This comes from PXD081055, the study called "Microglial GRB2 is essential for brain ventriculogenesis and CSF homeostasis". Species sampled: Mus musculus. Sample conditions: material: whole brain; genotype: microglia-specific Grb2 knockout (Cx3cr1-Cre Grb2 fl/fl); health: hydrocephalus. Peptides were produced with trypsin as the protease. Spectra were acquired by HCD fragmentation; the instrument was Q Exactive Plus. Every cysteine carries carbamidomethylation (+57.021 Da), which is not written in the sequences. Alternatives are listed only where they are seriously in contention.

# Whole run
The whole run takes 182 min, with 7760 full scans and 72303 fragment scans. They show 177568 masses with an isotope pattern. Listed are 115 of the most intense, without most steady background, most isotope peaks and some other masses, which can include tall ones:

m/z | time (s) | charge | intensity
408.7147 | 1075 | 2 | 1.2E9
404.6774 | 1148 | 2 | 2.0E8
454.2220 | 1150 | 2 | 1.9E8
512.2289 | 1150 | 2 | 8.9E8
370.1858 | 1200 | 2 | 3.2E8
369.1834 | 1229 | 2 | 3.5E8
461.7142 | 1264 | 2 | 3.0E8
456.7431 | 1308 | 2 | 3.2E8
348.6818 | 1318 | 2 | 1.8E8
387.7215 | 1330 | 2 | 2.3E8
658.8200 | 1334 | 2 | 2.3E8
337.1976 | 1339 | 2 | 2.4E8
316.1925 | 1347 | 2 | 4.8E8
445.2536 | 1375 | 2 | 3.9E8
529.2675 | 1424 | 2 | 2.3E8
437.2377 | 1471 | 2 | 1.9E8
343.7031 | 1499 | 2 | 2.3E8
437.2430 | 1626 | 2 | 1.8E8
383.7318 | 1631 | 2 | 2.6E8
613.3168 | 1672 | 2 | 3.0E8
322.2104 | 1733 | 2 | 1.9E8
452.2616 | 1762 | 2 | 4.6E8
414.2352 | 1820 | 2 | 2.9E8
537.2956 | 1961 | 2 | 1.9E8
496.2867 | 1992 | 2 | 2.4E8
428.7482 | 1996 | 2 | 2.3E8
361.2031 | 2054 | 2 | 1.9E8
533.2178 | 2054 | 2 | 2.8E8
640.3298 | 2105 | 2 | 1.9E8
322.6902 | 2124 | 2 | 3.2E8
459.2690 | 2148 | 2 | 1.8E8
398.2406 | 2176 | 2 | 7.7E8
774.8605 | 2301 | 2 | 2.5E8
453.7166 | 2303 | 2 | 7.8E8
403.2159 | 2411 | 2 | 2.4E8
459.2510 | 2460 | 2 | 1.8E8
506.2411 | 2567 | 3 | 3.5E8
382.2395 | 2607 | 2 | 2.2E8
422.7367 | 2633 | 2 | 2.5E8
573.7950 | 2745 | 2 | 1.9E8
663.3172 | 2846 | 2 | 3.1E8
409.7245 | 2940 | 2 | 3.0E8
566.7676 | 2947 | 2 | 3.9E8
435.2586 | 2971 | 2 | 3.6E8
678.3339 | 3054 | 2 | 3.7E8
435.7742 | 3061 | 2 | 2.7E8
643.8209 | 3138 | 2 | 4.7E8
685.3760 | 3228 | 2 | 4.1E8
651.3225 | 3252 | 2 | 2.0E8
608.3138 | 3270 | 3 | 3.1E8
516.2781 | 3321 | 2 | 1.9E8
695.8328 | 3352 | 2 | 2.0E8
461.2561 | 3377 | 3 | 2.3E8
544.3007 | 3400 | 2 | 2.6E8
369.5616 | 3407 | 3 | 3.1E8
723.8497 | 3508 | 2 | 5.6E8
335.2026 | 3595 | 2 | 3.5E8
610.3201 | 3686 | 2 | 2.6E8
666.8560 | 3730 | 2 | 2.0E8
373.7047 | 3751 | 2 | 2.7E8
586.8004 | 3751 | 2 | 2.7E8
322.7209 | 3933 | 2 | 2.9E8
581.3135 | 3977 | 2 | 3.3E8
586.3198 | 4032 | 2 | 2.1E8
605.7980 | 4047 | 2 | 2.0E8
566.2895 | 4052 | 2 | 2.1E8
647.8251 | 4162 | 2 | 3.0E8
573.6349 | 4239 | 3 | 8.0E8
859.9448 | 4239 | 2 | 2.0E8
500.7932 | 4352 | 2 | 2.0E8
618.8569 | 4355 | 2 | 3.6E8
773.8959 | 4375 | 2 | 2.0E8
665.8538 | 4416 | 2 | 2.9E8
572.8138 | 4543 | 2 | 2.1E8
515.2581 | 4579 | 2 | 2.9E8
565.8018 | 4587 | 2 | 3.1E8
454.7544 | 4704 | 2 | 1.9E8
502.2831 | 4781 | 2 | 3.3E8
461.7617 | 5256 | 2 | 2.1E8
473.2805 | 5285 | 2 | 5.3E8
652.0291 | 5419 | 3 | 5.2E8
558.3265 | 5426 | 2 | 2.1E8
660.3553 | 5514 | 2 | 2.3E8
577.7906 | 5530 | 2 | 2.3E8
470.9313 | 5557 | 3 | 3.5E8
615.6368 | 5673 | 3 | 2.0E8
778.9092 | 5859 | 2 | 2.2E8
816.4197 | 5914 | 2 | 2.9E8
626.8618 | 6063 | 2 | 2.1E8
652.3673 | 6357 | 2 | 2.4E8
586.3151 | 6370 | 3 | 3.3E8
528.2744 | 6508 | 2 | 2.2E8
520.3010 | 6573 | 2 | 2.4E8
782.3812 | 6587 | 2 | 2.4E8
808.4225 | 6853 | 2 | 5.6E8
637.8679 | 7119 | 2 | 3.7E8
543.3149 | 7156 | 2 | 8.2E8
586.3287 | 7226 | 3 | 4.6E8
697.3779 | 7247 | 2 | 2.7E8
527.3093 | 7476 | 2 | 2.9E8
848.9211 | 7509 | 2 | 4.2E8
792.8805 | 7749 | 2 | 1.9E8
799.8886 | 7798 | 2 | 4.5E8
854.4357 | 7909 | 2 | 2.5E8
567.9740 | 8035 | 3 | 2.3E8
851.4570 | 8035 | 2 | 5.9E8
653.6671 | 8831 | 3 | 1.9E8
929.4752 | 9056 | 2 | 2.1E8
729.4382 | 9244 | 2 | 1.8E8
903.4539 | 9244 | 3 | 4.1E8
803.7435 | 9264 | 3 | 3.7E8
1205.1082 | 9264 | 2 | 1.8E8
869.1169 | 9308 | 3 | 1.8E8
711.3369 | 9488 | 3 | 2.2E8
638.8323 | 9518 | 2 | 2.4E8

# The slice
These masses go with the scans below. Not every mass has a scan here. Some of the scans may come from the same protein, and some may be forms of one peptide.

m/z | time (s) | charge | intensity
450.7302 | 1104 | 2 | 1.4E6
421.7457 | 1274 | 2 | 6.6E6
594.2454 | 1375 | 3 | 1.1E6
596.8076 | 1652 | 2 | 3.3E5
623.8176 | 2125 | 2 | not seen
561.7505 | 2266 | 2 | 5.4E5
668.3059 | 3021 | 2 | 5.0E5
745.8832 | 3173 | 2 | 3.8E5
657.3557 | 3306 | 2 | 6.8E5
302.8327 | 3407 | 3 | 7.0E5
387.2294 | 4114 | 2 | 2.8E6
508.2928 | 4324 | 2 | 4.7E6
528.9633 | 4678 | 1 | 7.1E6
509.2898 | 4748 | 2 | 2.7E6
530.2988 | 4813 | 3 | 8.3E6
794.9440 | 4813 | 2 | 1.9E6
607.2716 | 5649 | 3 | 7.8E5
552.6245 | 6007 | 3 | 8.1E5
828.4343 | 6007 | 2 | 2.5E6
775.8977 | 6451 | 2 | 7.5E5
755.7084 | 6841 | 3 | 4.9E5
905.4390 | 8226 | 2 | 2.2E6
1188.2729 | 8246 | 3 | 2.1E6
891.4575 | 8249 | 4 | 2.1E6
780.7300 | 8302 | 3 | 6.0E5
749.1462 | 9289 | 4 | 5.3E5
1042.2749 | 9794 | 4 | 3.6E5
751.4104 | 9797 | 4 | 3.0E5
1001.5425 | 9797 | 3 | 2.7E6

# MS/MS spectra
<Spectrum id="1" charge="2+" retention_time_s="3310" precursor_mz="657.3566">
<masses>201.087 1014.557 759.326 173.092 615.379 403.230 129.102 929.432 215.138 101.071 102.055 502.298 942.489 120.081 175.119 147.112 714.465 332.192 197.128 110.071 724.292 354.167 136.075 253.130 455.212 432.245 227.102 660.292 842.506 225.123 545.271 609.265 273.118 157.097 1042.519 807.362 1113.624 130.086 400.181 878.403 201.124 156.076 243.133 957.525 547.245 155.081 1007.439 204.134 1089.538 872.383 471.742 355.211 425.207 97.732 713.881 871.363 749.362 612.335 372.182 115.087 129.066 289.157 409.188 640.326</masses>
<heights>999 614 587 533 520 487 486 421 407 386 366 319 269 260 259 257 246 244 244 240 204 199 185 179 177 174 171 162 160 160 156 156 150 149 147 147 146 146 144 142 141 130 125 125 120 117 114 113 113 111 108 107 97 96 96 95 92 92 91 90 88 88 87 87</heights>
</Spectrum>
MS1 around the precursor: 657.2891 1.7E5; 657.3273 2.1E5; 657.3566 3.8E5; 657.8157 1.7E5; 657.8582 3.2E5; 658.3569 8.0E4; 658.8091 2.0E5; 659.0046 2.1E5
Peak assignments:
b(2)+ 201.087
y(10)+ 1014.557
a(2)+ 173.092
y(6)+ 615.379
y(4)+ 403.230
y(1)-H2O+ 129.102
imm Q 101.071
imm E 102.055
y(5)+ 502.298
y(1)+ 147.112
y(3)+ 332.192
y(8)+ 842.506
y(11)+ 1113.624
y(1)-NH3+ 130.086
internal-VGDQ 400.181
y(9)+ 957.525
Top candidate: AEVGDQVLVAGQK, probability 99%

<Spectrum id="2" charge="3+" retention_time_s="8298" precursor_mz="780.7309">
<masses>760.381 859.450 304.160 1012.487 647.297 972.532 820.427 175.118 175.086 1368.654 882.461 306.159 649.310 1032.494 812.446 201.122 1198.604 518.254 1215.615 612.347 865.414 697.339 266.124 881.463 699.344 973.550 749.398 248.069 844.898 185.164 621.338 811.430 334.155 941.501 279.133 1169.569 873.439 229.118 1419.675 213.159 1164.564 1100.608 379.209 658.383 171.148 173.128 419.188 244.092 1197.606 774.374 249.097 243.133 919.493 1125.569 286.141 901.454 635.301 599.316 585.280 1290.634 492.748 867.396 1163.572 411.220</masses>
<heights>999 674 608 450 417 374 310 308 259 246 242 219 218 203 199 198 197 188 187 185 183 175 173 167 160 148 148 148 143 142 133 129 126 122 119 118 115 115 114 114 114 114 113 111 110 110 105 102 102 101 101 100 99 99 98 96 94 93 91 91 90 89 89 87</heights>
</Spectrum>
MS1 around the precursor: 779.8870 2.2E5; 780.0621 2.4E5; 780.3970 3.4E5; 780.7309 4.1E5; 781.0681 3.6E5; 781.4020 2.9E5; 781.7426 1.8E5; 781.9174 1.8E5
Peak assignments:
y(6)+ 760.381
y(7)+ 859.450
y(2)+ 304.160
b(9)+ 1012.487
y(5)+ 647.297
y(8)+ 972.532
y(1)+ 175.118
b(13)+ 1368.654
b(12)++ 649.310
internal-LD-CO 201.122
y(4)+ 518.254
y(11)+ 1215.615
b(8)+ 865.414
internal-LV-CO 185.164
internal-LD 229.118
internal-LV 213.159
a(2)+ 171.148
y(3)+ 419.188
internal-DGA 244.092
y(11)-H2O+ 1197.606
internal-LE 243.133
b(10)+ 1125.569
internal-LDG 286.141
Top candidate: VVNSHVDNFLDGALVLEVDER, probability 99%

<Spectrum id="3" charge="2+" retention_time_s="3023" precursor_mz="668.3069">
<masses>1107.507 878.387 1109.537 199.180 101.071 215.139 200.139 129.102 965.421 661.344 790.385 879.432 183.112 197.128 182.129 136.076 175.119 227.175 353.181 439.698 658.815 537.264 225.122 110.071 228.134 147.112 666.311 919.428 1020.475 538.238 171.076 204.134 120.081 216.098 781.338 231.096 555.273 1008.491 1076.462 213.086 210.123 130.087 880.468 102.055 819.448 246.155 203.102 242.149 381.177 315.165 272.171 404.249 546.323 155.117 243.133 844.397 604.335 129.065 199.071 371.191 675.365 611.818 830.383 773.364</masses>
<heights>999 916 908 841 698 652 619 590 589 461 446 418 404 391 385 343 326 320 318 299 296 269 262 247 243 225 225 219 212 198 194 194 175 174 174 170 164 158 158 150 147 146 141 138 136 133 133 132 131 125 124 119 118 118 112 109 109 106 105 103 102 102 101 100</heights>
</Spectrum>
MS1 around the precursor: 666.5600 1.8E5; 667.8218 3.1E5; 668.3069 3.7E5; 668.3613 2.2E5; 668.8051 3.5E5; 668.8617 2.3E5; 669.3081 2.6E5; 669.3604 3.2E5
Peak assignments:
y(8)+ 878.387
imm Q 101.071
a(2)+ 215.139
y(1)-H2O+ 129.102
y(9)+ 965.421
b(3)-H2O+ 353.181
y(8)++ 439.698
y(5)+ 537.264
b(2)-H2O+ 225.122
y(1)+ 147.112
y(6)+ 666.311
y(10)-H2O++ 538.238
y(2)+ 204.134
imm F 120.081
y(7)+ 781.338
b(5)+ 555.273
y(10)-NH3+ 1076.462
y(1)-NH3+ 130.087
a(1)+ 102.055
y(3)-H2O+ 315.165
b(2)+ 243.133
b(3)+ 371.191
Top candidate: ELQSPDEGFEGK, probability 99%
Looks chimeric with: QVSTEEGMNLAR (2+, m/z 667.82): y(1)+ 175.119, b(2)+ 228.134, y(2)+ 246.155, y(6)+ 661.344, y(7)+ 790.385, y(8)+ 919.428, y(9)+ 1020.475, y(10)+ 1107.507

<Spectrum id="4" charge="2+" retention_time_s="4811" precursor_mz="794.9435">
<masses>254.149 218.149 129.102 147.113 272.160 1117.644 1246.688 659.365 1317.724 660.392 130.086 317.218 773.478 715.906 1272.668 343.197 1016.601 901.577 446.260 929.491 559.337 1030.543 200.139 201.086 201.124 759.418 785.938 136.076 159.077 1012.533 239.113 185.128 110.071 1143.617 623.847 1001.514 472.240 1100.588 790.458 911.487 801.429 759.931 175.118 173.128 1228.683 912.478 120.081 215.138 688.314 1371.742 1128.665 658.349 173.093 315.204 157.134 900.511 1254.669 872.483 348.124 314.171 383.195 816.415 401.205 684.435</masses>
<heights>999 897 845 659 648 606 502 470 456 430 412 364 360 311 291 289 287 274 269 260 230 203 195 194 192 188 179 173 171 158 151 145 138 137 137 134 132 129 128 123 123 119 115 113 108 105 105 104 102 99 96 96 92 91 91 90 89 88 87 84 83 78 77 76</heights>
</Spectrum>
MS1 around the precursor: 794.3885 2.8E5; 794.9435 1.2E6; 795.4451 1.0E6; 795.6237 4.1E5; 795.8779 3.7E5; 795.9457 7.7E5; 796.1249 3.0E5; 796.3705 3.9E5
Peak assignments:
b(3)-H2O+ 254.149
y(2)+ 218.149
y(1)-H2O+ 129.102
y(1)+ 147.113
b(3)+ 272.160
y(10)+ 1117.644
y(11)+ 1246.688
y(12)++ 659.365
y(12)+ 1317.724
y(6)+ 660.392
y(1)-NH3+ 130.086
y(3)+ 317.218
y(7)+ 773.478
y(13)++ 715.906
b(12)+ 1272.668
b(4)+ 343.197
y(9)+ 1016.601
y(8)+ 901.577
y(4)+ 446.260
b(9)+ 929.491
b(10)+ 1030.543
y(2)-H2O+ 200.139
internal-AE 201.086
y(2)-NH3+ 201.124
y(14)++ 759.418
precursor-H2O++ 785.938
b(2)+ 159.077
b(10)-H2O+ 1012.533
internal-LA 185.128
b(11)+ 1143.617
y(11)++ 623.847
b(5)+ 472.240
b(9)-H2O+ 911.487
y(11)-H2O+ 1228.683
internal-IT 215.138
b(7)+ 688.314
b(13)+ 1371.742
internal-AE-CO 173.093
a(4)+ 315.204
internal-LA-CO 157.134
internal-LAE 314.171
b(8)+ 816.415
internal-SLAE 401.205
Top candidate: ASLAETDKITLEVAK, probability 99%

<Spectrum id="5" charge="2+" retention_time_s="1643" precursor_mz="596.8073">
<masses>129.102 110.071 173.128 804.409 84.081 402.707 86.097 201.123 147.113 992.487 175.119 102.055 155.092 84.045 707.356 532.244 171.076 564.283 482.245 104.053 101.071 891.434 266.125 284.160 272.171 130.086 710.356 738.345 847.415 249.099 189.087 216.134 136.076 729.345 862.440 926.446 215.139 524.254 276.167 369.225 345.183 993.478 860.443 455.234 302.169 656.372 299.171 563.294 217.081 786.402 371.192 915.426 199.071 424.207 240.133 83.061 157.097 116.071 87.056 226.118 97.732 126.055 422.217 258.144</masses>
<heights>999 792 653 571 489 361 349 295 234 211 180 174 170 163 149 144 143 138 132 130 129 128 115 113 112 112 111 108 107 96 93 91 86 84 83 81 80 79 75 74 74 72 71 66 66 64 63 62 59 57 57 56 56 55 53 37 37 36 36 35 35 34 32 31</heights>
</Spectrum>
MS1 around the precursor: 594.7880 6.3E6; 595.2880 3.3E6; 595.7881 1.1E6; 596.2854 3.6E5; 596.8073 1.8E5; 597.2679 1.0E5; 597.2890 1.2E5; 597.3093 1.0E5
Peak assignments:
y(1)-H2O+ 129.102
a(2)+ 173.128
y(8)+ 804.409
imm K-NH3 84.081
y(8)++ 402.707
imm L/I 86.097
b(2)+ 201.123
y(1)+ 147.113
y(10)+ 992.487
y(7)+ 707.356
y(9)+ 891.434
b(3)-H2O+ 284.160
y(1)-NH3+ 130.086
b(3)+ 302.169
y(8)-H2O+ 786.402
b(4)-H2O+ 371.192
Top candidate: SITSPPSTSSTK, probability 99%

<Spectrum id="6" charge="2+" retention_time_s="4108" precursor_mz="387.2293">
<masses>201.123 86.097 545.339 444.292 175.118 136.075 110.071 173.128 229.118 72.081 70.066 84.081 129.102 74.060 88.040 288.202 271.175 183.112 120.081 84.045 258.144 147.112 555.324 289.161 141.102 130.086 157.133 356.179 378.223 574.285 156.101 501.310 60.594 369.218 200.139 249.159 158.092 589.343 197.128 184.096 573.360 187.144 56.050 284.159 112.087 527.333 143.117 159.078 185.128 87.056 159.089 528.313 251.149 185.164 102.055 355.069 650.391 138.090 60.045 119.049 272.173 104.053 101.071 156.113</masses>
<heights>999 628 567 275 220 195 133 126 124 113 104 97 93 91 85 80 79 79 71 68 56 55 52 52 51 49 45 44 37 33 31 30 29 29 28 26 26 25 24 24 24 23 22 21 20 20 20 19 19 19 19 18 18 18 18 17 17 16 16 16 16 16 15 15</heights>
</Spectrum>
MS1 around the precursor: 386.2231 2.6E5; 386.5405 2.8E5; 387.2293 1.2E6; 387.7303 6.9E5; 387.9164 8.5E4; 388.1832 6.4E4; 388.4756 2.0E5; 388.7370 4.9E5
Peak assignments:
a(2)+ 201.123
imm L/I 86.097
y(5)+ 545.339
y(4)+ 444.292
y(1)+ 175.118
b(2)+ 229.118
imm V 72.081
imm T 74.060
a(1)+ 88.040
y(2)+ 288.202
y(2)-NH3+ 271.175
internal-TGV 258.144
precursor-H2O++ 378.223
y(1)-NH3+ 158.092
imm R-NH3 112.087
y(5)-H2O+ 527.333
internal-TG 159.078
y(5)-NH3+ 528.313
Top candidate: DLTGVLR, probability 45%

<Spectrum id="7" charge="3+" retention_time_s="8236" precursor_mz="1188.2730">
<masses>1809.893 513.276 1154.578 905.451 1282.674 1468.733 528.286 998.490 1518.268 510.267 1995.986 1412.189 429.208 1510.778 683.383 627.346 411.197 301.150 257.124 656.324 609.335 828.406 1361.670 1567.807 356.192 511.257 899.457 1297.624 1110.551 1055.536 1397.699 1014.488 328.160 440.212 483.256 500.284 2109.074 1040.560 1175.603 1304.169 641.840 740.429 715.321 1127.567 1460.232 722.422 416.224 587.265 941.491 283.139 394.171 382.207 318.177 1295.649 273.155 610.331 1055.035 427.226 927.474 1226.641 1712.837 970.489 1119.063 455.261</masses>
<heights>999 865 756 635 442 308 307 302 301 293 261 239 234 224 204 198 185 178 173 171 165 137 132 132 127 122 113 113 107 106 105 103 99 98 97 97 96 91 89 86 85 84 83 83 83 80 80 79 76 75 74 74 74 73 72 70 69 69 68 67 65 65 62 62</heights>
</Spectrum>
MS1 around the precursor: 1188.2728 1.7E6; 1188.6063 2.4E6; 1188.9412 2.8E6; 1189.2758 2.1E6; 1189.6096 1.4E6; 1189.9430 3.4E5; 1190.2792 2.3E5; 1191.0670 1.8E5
Peak assignments:
y(18)+ 1809.893
y(5)+ 513.276
y(12)+ 1154.578
y(18)++ 905.451
y(13)+ 1282.674
y(27)++ 1468.733
y(19)++ 998.490
y(28)++ 1518.268
b(6)-H2O+ 510.267
y(19)+ 1995.986
y(26)++ 1412.189
b(5)+ 429.208
y(15)+ 1510.778
y(7)+ 683.383
b(7)+ 627.346
b(5)-H2O+ 411.197
b(4)+ 301.150
internal-GAQ 257.124
internal-PSDLDK 656.324
b(7)-H2O+ 609.335
y(25)++ 1361.670
internal-GAQV 356.192
y(9)+ 899.457
y(21)-NH3++ 1110.551
y(20)++ M+1 1055.536
y(14)+ 1397.699
internal-AGAQ 328.160
y(20)+ 2109.074
y(22)++ 1175.603
y(13)++ 641.840
b(8)+ 740.429
b(28)-H2O++ 1460.232
b(8)-H2O+ 722.422
y(4)+ 416.224
b(4)-H2O+ 283.139
y(24)-NH3++ 1295.649
a(4)+ 273.155
y(20)++ 1055.035
y(17)+ 1712.837
y(10)+ 970.489
y(21)++ 1119.063
Top candidate: TAGAQVVLTDQELQLWPSDLDKPSASEGLPPGSR, probability 99%

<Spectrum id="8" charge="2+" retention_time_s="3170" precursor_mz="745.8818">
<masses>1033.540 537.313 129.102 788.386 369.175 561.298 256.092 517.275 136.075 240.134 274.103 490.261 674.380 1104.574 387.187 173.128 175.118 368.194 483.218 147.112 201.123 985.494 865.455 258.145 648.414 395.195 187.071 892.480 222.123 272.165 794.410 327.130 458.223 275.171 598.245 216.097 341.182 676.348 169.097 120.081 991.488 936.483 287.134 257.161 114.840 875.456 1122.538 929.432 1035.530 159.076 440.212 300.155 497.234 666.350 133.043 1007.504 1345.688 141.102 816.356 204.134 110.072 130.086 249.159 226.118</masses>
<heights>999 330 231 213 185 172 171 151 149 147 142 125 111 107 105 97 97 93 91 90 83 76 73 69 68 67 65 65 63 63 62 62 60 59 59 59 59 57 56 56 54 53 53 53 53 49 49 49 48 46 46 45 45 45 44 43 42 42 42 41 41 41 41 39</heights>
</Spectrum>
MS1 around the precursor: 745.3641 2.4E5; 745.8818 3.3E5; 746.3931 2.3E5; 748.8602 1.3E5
Peak assignments:
y(10)+ 1033.540
y(5)+ 537.313
b(4)-H2O+ 369.175
b(3)-H2O+ 256.092
y(10)++ 517.275
internal-APA 240.134
b(3)+ 274.103
y(11)+ 1104.574
b(4)+ 387.187
internal-SL-CO 173.128
y(1)+ 175.118
internal-PAAQ 368.194
internal-SL 201.123
y(8)+ 865.455
internal-EPPA 395.195
b(2)+ 187.071
y(7)+ 794.410
b(5)+ 458.223
internal-AP 169.097
y(9)+ 936.483
a(2)+ 159.076
b(5)-H2O+ 440.212
internal-PAAQE 497.234
y(6)+ 666.350
internal-AP-CO 141.102
Top candidate: DASLAPAAQEPPAPR, probability 99%

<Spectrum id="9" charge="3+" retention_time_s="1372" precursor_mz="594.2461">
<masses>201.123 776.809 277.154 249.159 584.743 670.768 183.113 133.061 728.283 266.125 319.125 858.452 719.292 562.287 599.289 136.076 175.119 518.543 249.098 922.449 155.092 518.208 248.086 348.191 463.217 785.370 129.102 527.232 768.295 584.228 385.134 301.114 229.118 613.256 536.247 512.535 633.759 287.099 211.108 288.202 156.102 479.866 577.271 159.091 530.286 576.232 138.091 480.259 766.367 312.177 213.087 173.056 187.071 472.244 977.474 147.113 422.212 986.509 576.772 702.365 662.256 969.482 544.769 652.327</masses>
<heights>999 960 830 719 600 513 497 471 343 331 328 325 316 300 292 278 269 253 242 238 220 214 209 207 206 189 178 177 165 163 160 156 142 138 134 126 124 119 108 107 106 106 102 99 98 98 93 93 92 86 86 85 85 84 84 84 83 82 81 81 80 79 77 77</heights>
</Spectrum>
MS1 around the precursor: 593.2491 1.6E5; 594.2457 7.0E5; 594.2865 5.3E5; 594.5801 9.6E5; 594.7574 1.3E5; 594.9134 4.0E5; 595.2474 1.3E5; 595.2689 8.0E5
Peak assignments: no assignments
Top candidate: no reliable match

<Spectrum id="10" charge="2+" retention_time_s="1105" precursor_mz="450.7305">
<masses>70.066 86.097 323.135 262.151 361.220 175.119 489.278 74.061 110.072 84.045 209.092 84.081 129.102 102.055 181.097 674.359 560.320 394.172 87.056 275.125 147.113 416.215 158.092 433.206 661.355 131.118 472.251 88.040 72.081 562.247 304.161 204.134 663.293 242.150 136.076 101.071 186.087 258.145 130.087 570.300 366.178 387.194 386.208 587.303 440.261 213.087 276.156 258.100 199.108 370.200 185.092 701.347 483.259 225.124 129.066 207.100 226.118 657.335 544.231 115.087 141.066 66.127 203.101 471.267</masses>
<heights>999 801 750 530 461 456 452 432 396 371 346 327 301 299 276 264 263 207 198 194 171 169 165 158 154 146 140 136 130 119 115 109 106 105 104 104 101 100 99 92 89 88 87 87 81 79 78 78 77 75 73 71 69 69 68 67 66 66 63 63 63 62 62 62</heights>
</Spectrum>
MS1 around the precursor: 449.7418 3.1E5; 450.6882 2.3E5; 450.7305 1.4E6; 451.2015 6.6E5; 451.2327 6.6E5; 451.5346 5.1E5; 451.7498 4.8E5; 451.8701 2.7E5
Peak assignments:
imm P 70.066
b(3)-H2O+ 323.135
y(2)+ 262.151
y(3)+ 361.220
y(1)+ 175.119
y(4)+ 489.278
imm E-H2O 84.045
b(2)-H2O+ 209.092
a(1)+ 102.055
y(6)+ 674.359
y(5)+ 560.320
b(4)-H2O+ 394.172
imm N 87.056
y(1)-NH3+ 158.092
y(4)-NH3+ 472.251
imm V 72.081
imm Q 101.071
internal-NA 186.087
y(7)++ 386.208
a(2)+ 199.108
y(6)-NH3+ 657.335
y(4)-H2O+ 471.267
Top candidate: EPNAQVSR, probability 99%

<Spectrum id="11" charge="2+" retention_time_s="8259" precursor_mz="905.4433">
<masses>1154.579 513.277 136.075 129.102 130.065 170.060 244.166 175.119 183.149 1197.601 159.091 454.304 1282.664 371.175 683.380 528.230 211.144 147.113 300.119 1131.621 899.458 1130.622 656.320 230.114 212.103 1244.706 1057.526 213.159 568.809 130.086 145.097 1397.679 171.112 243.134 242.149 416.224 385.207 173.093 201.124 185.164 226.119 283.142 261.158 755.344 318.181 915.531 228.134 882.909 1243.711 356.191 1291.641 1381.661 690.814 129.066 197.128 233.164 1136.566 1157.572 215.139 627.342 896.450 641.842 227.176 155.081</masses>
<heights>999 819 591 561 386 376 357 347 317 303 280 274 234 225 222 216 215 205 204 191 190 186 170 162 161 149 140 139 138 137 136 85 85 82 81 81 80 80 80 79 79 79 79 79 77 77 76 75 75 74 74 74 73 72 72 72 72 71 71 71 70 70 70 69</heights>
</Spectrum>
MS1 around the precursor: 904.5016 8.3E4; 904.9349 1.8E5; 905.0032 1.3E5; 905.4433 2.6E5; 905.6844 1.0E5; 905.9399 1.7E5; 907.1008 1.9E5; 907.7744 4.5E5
Compared with scan 7, this peptide measures about 1752.93 Da lighter. Recurring here: scan 7's y(4)+, y(5)+, y(7)+, y(9)+, y(12)+, y(13)+ and y(13)++.
Peak assignments:
y(12)+ 1154.579
y(5)+ 513.277
y(1)+ 175.119
y(13)+ 1282.664
y(7)+ 683.380
b(5)+ 528.230
b(3)+ 300.119
y(9)+ 899.458
b(6)+ 656.320
y(11)+ 1057.526
y(4)+ 416.224
y(12)-H2O+ 1136.566
precursor-H2O++ 896.450
y(13)++ 641.842
Top candidate: PSDLDKPSASEGLPPGSR, probability 90%

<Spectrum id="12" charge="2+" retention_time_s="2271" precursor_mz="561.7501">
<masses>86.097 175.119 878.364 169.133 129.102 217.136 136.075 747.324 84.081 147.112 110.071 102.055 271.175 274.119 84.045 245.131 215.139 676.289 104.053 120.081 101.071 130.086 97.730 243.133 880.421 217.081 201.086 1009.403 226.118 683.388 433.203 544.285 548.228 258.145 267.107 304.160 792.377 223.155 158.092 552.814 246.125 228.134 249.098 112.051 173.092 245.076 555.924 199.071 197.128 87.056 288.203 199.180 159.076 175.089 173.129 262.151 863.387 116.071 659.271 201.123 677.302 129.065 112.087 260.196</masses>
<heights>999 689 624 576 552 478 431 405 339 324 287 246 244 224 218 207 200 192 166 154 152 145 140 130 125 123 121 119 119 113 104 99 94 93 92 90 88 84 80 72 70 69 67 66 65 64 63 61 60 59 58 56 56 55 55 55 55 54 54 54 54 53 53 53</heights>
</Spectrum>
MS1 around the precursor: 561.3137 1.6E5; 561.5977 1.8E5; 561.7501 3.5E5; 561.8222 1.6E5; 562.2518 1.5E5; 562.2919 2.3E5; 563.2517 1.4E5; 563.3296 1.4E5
Peak assignments:
imm L/I 86.097
y(1)+ 175.119
y(7)+ 878.364
a(2)+ 217.136
y(6)+ 747.324
imm E 102.055
imm E-H2O 84.045
b(2)+ 245.131
y(5)+ 676.289
imm M 104.053
imm Q 101.071
y(8)+ 1009.403
y(3)+ 433.203
y(4)+ 548.228
y(2)+ 304.160
y(1)-NH3+ 158.092
imm R-NH3 112.087
Top candidate: LMMAQDEER, probability 99%

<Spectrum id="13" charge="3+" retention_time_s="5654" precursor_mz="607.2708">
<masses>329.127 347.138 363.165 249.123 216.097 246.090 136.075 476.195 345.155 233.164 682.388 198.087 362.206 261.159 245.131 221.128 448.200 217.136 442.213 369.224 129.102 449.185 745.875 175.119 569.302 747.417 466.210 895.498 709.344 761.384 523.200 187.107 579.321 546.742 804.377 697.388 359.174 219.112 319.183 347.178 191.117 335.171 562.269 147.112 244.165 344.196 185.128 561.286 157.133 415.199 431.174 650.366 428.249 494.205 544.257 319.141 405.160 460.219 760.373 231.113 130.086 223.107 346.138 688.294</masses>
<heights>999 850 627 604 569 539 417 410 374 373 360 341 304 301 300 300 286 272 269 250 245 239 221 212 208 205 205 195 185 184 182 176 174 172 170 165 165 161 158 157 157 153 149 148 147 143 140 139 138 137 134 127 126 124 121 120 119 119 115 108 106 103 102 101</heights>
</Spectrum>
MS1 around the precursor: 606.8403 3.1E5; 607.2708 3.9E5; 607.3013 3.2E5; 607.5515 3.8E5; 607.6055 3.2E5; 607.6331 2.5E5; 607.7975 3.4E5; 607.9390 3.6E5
Peak assignments:
imm Y 136.075
y(1)+ 175.119
y(7)+ 747.417
y(5)+ 579.321
b(2)+ 185.128
a(2)+ 157.133
y(6)+ 650.366
y(13)++ 688.294
Top candidate: LAEMPADSGYPAYLGAR plus a calcium ion in place of two protons (+37.947 Da), site not determined, probability 40%

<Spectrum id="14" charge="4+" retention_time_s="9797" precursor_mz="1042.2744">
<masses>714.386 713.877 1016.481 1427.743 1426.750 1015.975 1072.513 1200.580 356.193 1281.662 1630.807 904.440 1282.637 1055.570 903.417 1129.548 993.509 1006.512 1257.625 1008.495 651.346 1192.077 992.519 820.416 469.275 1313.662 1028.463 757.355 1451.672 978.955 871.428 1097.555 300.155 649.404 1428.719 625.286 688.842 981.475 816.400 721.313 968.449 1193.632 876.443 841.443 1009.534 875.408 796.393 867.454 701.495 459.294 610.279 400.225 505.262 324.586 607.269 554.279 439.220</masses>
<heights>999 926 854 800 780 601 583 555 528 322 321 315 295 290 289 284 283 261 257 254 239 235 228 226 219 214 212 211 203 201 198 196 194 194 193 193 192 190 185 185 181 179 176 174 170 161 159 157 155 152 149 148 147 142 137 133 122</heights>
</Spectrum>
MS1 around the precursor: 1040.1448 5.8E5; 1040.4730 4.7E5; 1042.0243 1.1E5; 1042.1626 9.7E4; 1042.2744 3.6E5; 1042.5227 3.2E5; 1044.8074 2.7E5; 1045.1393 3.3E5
Peak assignments: no assignments
Top candidate: unassigned

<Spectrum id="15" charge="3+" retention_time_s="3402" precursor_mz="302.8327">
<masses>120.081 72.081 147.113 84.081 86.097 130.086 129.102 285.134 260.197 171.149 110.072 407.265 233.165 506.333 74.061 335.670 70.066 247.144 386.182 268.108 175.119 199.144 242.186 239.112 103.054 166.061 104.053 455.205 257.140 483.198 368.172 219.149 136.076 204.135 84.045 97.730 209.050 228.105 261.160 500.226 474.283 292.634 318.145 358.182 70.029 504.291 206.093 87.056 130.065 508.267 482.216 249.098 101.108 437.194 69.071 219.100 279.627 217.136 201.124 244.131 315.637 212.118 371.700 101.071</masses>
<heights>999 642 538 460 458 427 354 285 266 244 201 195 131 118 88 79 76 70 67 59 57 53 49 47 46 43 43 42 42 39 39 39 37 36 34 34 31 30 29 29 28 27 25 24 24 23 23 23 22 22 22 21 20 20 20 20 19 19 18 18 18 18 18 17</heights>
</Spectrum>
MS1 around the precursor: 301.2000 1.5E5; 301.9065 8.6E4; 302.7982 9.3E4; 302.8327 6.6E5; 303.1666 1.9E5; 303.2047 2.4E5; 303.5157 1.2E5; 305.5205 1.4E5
Peak assignments:
imm F 120.081
y(1)+ 147.113
imm K-NH3 84.081
imm L/I 86.097
y(1)-NH3+ 130.086
y(1)-H2O+ 129.102
b(2)+ 285.134
y(2)+ 260.197
imm H 110.072
y(3)+ 407.265
y(1)++ 74.061
b(3)+ 386.182
y(2)-H2O+ 242.186
internal-HT 239.112
a(2)+ 257.140
b(4)-NH3+ 483.198
b(3)-H2O+ 368.172
y(3)++ 204.135
y(4)++ 261.160
b(4)+ 500.226
imm N 87.056
b(4)-H2O+ 482.216
imm K 101.108
b(5)-NH3++ 315.637
y(6)-NH3++ 371.700
Top candidate: FHTNFLK, probability 99%

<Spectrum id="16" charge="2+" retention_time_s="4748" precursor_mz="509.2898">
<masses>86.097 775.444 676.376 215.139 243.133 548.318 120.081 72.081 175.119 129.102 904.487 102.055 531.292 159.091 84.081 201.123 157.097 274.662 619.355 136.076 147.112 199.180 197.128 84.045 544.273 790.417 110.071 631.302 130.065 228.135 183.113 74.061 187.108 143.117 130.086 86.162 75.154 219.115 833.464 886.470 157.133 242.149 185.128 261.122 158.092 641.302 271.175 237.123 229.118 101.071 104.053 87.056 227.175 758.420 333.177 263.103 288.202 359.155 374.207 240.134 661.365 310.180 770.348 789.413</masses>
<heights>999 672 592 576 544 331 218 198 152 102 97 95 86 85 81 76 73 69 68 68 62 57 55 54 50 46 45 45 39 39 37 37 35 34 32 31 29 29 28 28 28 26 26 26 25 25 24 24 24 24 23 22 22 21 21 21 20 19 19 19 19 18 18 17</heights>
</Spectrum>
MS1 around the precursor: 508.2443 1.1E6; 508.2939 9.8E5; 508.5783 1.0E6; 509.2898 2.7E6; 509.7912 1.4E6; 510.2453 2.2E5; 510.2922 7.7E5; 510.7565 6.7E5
Peak assignments:
imm L/I 86.097
y(7)+ 775.444
y(6)+ 676.376
a(2)+ 215.139
b(2)+ 243.133
y(4)+ 548.318
imm V 72.081
y(1)+ 175.119
internal-VG-CO 129.102
y(8)+ 904.487
imm E 102.055
y(4)-NH3+ 531.292
internal-EV-CO 201.123
internal-VG 157.097
y(4)++ 274.662
y(5)+ 619.355
imm Y 136.076
imm E-H2O 84.045
internal-VGA 228.135
y(8)-H2O+ 886.470
internal-PY 261.122
y(1)-NH3+ 158.092
y(2)-NH3+ 271.175
internal-EV 229.118
y(7)-NH3+ 758.420
y(2)+ 288.202
internal-PYL 374.207
y(5)++ 310.180
Top candidate: LEVGAPYLR, probability 99%
Looks chimeric with: DKDISWFSPNGEK (3+, m/z 508.24): y(1)+ 147.112, y(3)+ 333.177, b(3)+ 359.155, y(5)+ 544.273, y(6)+ 631.302

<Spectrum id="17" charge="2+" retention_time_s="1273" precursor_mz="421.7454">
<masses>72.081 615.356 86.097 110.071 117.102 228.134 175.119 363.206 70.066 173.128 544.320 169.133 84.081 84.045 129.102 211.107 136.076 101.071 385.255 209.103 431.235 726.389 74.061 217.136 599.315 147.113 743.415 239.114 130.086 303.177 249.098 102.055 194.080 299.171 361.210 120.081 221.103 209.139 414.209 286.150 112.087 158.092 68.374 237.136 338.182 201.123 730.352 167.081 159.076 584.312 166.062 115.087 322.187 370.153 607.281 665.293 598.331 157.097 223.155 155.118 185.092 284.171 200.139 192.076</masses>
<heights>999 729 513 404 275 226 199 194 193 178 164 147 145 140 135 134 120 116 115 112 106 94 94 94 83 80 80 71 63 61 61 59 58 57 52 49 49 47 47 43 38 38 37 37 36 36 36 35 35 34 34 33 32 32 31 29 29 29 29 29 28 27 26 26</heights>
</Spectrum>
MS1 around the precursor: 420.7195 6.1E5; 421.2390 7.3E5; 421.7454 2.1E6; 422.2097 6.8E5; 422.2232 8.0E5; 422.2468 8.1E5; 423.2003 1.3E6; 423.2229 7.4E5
Peak assignments:
imm V 72.081
y(5)+ 615.356
imm L/I 86.097
b(2)+ 228.134
y(1)+ 175.119
y(4)+ 544.320
imm Q-NH3 84.045
b(2)-NH3+ 211.107
imm Q 101.071
y(3)+ 431.235
y(6)-NH3+ 726.389
y(6)+ 743.415
y(2)+ 303.177
b(3)+ 299.171
y(3)-NH3+ 414.209
y(2)-NH3+ 286.150
imm R-NH3 112.087
y(1)-NH3+ 158.092
y(5)-NH3+ 598.331
a(2)+ 200.139
Top candidate: VQALQQR, probability 99%

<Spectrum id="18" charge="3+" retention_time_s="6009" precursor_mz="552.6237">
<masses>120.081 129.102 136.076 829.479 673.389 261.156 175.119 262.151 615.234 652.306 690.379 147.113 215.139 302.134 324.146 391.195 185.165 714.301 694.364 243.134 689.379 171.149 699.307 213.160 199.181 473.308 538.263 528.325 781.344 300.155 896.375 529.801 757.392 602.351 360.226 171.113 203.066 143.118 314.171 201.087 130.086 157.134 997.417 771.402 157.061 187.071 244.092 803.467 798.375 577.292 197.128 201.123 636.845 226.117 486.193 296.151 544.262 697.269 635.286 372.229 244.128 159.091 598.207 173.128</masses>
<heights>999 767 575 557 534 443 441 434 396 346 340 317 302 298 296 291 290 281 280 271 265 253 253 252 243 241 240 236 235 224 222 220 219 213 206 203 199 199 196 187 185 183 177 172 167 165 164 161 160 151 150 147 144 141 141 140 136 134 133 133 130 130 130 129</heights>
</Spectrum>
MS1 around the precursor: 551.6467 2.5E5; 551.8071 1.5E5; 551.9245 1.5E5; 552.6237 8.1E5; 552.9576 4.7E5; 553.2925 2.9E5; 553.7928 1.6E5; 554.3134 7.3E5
Peak assignments:
y(1)-H2O+ 129.102
y(8)+ 829.479
y(6)+ 673.389
y(2)+ 261.156
b(5)+ 615.234
y(1)+ 147.113
b(6)+ 714.301
y(4)+ 473.308
internal-VAE 300.155
y(5)+ 602.351
y(3)+ 360.226
internal-AEL 314.171
y(1)-NH3+ 130.086
y(14)++ 771.402
b(2)+ 244.092
b(4)+ 486.193
b(6)-NH3+ 697.269
y(2)-NH3+ 244.128
b(5)-NH3+ 598.207
Top candidate: NENQEVIGVAELVNK, probability 99%

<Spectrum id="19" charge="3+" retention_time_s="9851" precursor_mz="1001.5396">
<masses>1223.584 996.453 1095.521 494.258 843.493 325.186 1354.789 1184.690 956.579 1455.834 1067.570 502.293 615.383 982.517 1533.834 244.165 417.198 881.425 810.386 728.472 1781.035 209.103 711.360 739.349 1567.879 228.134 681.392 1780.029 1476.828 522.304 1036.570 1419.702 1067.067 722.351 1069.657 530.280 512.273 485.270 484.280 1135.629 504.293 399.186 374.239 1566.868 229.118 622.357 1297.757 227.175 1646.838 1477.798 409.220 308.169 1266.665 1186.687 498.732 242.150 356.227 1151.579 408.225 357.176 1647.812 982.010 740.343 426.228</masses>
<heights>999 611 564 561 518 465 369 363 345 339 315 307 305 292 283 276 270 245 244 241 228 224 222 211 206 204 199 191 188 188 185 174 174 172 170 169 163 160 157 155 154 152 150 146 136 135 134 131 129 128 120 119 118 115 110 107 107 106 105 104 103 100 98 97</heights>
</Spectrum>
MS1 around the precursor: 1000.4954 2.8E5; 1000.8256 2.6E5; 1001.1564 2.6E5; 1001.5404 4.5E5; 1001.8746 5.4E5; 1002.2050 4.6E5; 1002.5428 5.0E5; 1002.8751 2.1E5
Peak assignments:
b(12)+ 1223.584
b(10)+ 996.453
b(11)+ 1095.521
y(7)+ 843.493
internal-VQP 325.186
y(12)+ 1354.789
y(10)+ 1184.690
y(8)+ 956.579
y(13)+ 1455.834
y(4)+ 502.293
y(5)+ 615.383
b(9)+ 881.425
b(8)+ 810.386
y(6)+ 728.472
y(16)+ M+1 1781.035
b(2)+ 209.103
a(7)+ 711.360
b(7)+ 739.349
y(14)-NH3+ M+1 1567.879
internal-VQ 228.134
y(16)+ 1780.029
b(5)+ 522.304
b(14)+ 1419.702
y(9)+ 1069.657
y(4)-NH3+ 485.270
b(5)-H2O+ 504.293
y(3)+ 374.239
y(14)-NH3+ 1566.868
internal-LD 229.118
y(11)+ 1297.757
internal-LL 227.175
b(4)+ 409.220
b(3)+ 308.169
b(10)++ 498.732
internal-LQ 242.150
y(6)-NH3++ 356.227
internal-AADV 357.176
Top candidate: AHVTLGCAADVQPVQTGLDLLDILQQVK, probability 99%

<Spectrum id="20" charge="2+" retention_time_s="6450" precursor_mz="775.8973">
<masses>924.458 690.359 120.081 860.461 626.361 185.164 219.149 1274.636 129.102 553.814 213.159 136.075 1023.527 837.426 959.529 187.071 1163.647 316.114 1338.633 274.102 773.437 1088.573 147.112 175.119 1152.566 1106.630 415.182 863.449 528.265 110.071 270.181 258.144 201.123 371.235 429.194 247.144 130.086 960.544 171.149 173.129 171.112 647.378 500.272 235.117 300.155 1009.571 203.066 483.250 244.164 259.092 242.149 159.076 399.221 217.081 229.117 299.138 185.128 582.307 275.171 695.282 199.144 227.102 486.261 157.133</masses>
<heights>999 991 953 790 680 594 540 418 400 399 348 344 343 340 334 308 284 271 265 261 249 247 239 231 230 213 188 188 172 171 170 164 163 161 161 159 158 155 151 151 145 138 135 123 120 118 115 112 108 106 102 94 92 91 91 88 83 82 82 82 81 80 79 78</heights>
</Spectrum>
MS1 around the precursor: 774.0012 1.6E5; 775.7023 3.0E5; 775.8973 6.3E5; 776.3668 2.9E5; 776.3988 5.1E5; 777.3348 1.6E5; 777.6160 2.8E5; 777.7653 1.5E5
Peak assignments:
y(8)+ 924.458
y(6)+ 690.359
imm F 120.081
y(8)-CH4SO+ 860.461
y(6)-CH4SO+ 626.361
a(2)+ 185.164
y(12)-CH4SO+ 1274.636
b(2)+ 213.159
y(9)+ 1023.527
y(7)+ 837.426
y(9)-CH4SO+ 959.529
internal-GEE 316.114
y(12)+ 1338.633
y(10)-CH4SO+ 1088.573
y(1)+ 175.119
y(10)+ 1152.566
internal-GEEV 415.182
b(5)+ 528.265
b(3)+ 270.181
internal-LGEE 429.194
a(5)+ 500.272
internal-LGE 300.155
b(4)+ 399.221
Top candidate: VLGEEVSFPLTM(+15.99)GR, probability 99%

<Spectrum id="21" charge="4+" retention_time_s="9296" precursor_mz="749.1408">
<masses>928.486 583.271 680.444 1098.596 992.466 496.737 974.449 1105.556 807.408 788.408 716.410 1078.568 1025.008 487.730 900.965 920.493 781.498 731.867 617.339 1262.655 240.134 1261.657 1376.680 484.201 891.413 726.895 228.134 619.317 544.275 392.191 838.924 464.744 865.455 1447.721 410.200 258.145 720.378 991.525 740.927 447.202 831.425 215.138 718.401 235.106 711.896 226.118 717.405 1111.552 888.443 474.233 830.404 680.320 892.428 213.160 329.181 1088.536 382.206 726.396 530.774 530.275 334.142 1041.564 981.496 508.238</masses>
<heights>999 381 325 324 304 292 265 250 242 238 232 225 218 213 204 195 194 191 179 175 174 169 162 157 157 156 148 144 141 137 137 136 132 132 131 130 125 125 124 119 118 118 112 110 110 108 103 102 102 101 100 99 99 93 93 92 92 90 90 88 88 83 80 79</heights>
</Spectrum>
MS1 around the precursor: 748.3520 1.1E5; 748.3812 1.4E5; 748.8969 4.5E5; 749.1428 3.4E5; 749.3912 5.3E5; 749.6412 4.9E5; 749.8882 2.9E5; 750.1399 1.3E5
Peak assignments:
y(8)+ 928.486
b(5)+ 583.271
y(10)+ 1098.596
b(9)+ 992.466
b(9)-H2O+ 974.449
b(10)+ 1105.556
y(15)-H2O++ 807.408
y(6)+ 716.410
y(5)+ 617.339
y(11)+ M+1 1262.655
internal-IGS-H2O 240.134
y(11)+ 1261.657
y(12)+ 1376.680
internal-PEEQ 484.201
b(8)+ 891.413
internal-PDVGHL 619.317
y(8)++ 464.744
y(13)+ 1447.721
internal-PPNT 410.200
internal-IGS 258.145
y(7)+ 831.425
internal-TL 215.138
internal-QP 226.118
y(17)++ 888.443
b(6)+ 680.320
internal-NTL 329.181
b(10)-NH3+ 1088.536
y(9)+ 1041.564
Top candidate: VPEEQPPNTLIGSLAADYGLPDVGHLYK, probability 90%

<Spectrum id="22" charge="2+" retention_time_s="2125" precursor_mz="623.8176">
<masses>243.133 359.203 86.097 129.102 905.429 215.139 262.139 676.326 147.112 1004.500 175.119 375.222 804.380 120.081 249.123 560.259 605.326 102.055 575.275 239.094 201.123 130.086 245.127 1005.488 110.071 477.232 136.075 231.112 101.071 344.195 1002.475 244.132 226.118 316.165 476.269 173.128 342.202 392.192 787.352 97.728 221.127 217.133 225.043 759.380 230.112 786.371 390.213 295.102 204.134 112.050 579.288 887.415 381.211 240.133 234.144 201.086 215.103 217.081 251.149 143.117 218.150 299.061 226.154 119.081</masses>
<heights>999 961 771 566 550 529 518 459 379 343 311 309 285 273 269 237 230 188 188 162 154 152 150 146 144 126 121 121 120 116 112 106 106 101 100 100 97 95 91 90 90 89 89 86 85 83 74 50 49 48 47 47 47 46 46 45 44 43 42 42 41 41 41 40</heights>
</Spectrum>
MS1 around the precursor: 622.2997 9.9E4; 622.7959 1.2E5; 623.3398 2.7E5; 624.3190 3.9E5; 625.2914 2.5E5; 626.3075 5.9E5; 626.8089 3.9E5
Peak assignments:
b(2)+ 243.133
y(3)+ 359.203
imm L/I 86.097
y(8)+ 905.429
a(2)+ 215.139
y(6)+ 676.326
y(9)+ 1004.500
y(1)+ 175.119
y(7)+ 804.380
imm E 102.055
y(5)+ 575.275
internal-VT 201.123
y(2)-NH3+ 245.127
imm Q 101.071
internal-VT-CO 173.128
b(3)+ 342.202
y(7)-NH3+ 787.352
internal-TQ 230.112
y(7)-H2O+ 786.371
y(8)-H2O+ 887.415
internal-TD 217.081
Top candidate: LEVTQTTDPSR, probability 99%

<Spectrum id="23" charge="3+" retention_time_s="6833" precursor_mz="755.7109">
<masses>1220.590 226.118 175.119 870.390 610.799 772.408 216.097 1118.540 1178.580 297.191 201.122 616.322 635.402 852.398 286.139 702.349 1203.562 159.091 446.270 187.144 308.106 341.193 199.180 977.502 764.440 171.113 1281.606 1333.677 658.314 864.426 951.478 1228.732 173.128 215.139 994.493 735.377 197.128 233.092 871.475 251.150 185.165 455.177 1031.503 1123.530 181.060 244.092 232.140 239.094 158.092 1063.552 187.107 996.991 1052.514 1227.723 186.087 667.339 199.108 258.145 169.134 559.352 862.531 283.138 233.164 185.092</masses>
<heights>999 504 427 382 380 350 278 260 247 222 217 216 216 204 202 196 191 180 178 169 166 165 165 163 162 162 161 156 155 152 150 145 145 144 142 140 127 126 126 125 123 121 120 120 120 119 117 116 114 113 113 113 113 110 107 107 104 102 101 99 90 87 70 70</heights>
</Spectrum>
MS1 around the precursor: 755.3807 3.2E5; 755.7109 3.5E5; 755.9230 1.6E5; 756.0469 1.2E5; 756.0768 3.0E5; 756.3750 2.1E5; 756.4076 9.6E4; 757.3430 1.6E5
Peak assignments:
y(10)+ 1220.590
y(1)+ 175.119
y(10)++ 610.799
b(2)+ 216.097
y(5)+ 635.402
internal-DLG 286.139
y(10)-NH3+ 1203.562
y(6)+ 764.440
y(11)+ 1333.677
y(8)+ 994.493
y(9)+ 1123.530
y(1)-NH3+ 158.092
y(11)++ 667.339
Top candidate: SQTTDDLGLLPEDDEPHLLR at M+1, probability 90%

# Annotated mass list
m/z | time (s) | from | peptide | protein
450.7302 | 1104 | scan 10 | EPNAQVSR | Ociad1
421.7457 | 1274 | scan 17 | VQALQQR | Pde2a
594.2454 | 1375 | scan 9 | unlabelled | -
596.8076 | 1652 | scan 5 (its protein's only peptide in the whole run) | SITSPPSTSSTK | Nfix (rests on one peptide)
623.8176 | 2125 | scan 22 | LEVTQTTDPSR | Sez6l2 (or a close relative)
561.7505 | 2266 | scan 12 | LMMAQDEER | Xpot
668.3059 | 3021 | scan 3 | ELQSPDEGFEGK | Folh1
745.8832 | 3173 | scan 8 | DASLAPAAQEPPAPR | Cracd
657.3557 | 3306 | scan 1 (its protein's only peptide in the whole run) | AEVGDQVLVAGQK | Clip3 (rests on one peptide)
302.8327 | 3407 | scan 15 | FHTNFLK | Farp1
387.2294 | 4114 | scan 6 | DLTGVLR (only a guess) | -
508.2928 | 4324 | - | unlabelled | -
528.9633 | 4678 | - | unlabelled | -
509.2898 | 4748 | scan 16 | LEVGAPYLR | Pcdh1
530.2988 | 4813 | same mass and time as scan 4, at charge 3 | ASLAETDKITLEVAK | Atp6v1a
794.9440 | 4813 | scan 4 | ASLAETDKITLEVAK | Atp6v1a
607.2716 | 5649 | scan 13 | LAEMPADSGYPAYLGAR plus a calcium ion in place of two protons (+37.947 Da), site not determined (only a guess) | Atp6v1a, if the peptide is right
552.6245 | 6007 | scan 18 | NENQEVIGVAELVNK | Pde2a
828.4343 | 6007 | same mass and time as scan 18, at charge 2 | NENQEVIGVAELVNK | Pde2a
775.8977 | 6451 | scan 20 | VLGEEVSFPLTM(+15.99)GR | Pde2a
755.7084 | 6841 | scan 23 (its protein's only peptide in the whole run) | SQTTDDLGLLPEDDEPHLLR at M+1 | Kiaa0319l (rests on one peptide)
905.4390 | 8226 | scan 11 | PSDLDKPSASEGLPPGSR | Cnp
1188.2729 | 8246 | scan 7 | TAGAQVVLTDQELQLWPSDLDKPSASEGLPPGSR | Cnp
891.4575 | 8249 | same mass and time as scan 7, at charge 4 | TAGAQVVLTDQELQLWPSDLDKPSASEGLPPGSR | Cnp
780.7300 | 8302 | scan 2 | VVNSHVDNFLDGALVLEVDER | Slc8a1
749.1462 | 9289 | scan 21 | VPEEQPPNTLIGSLAADYGLPDVGHLYK | Pcdh1
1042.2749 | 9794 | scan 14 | unlabelled | -
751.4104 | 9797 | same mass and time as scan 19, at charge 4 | AHVTLGCAADVQPVQTGLDLLDILQQVK | Cnp
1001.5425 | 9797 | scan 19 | AHVTLGCAADVQPVQTGLDLLDILQQVK | Cnp

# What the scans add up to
- Scans 7, 11 and 19: 3 peptides of 2',3'-cyclic-nucleotide 3'-phosphodiesterase (Cnp, P16330). These scans cover residues 294-355 of its 420 residues.
- Scans 16 and 21: 2 peptides of Protocadherin 1 (Pcdh1, Q8CFX3). These scans cover residues 42-78 of its 1038 residues.
- Scans 17, 18 and 20: 3 peptides of cGMP-dependent 3',5'-cyclic phosphodiesterase (Pde2a, Q922S4). These scans cover residues 189-195, 277-290 and 508-522 of its 939 residues.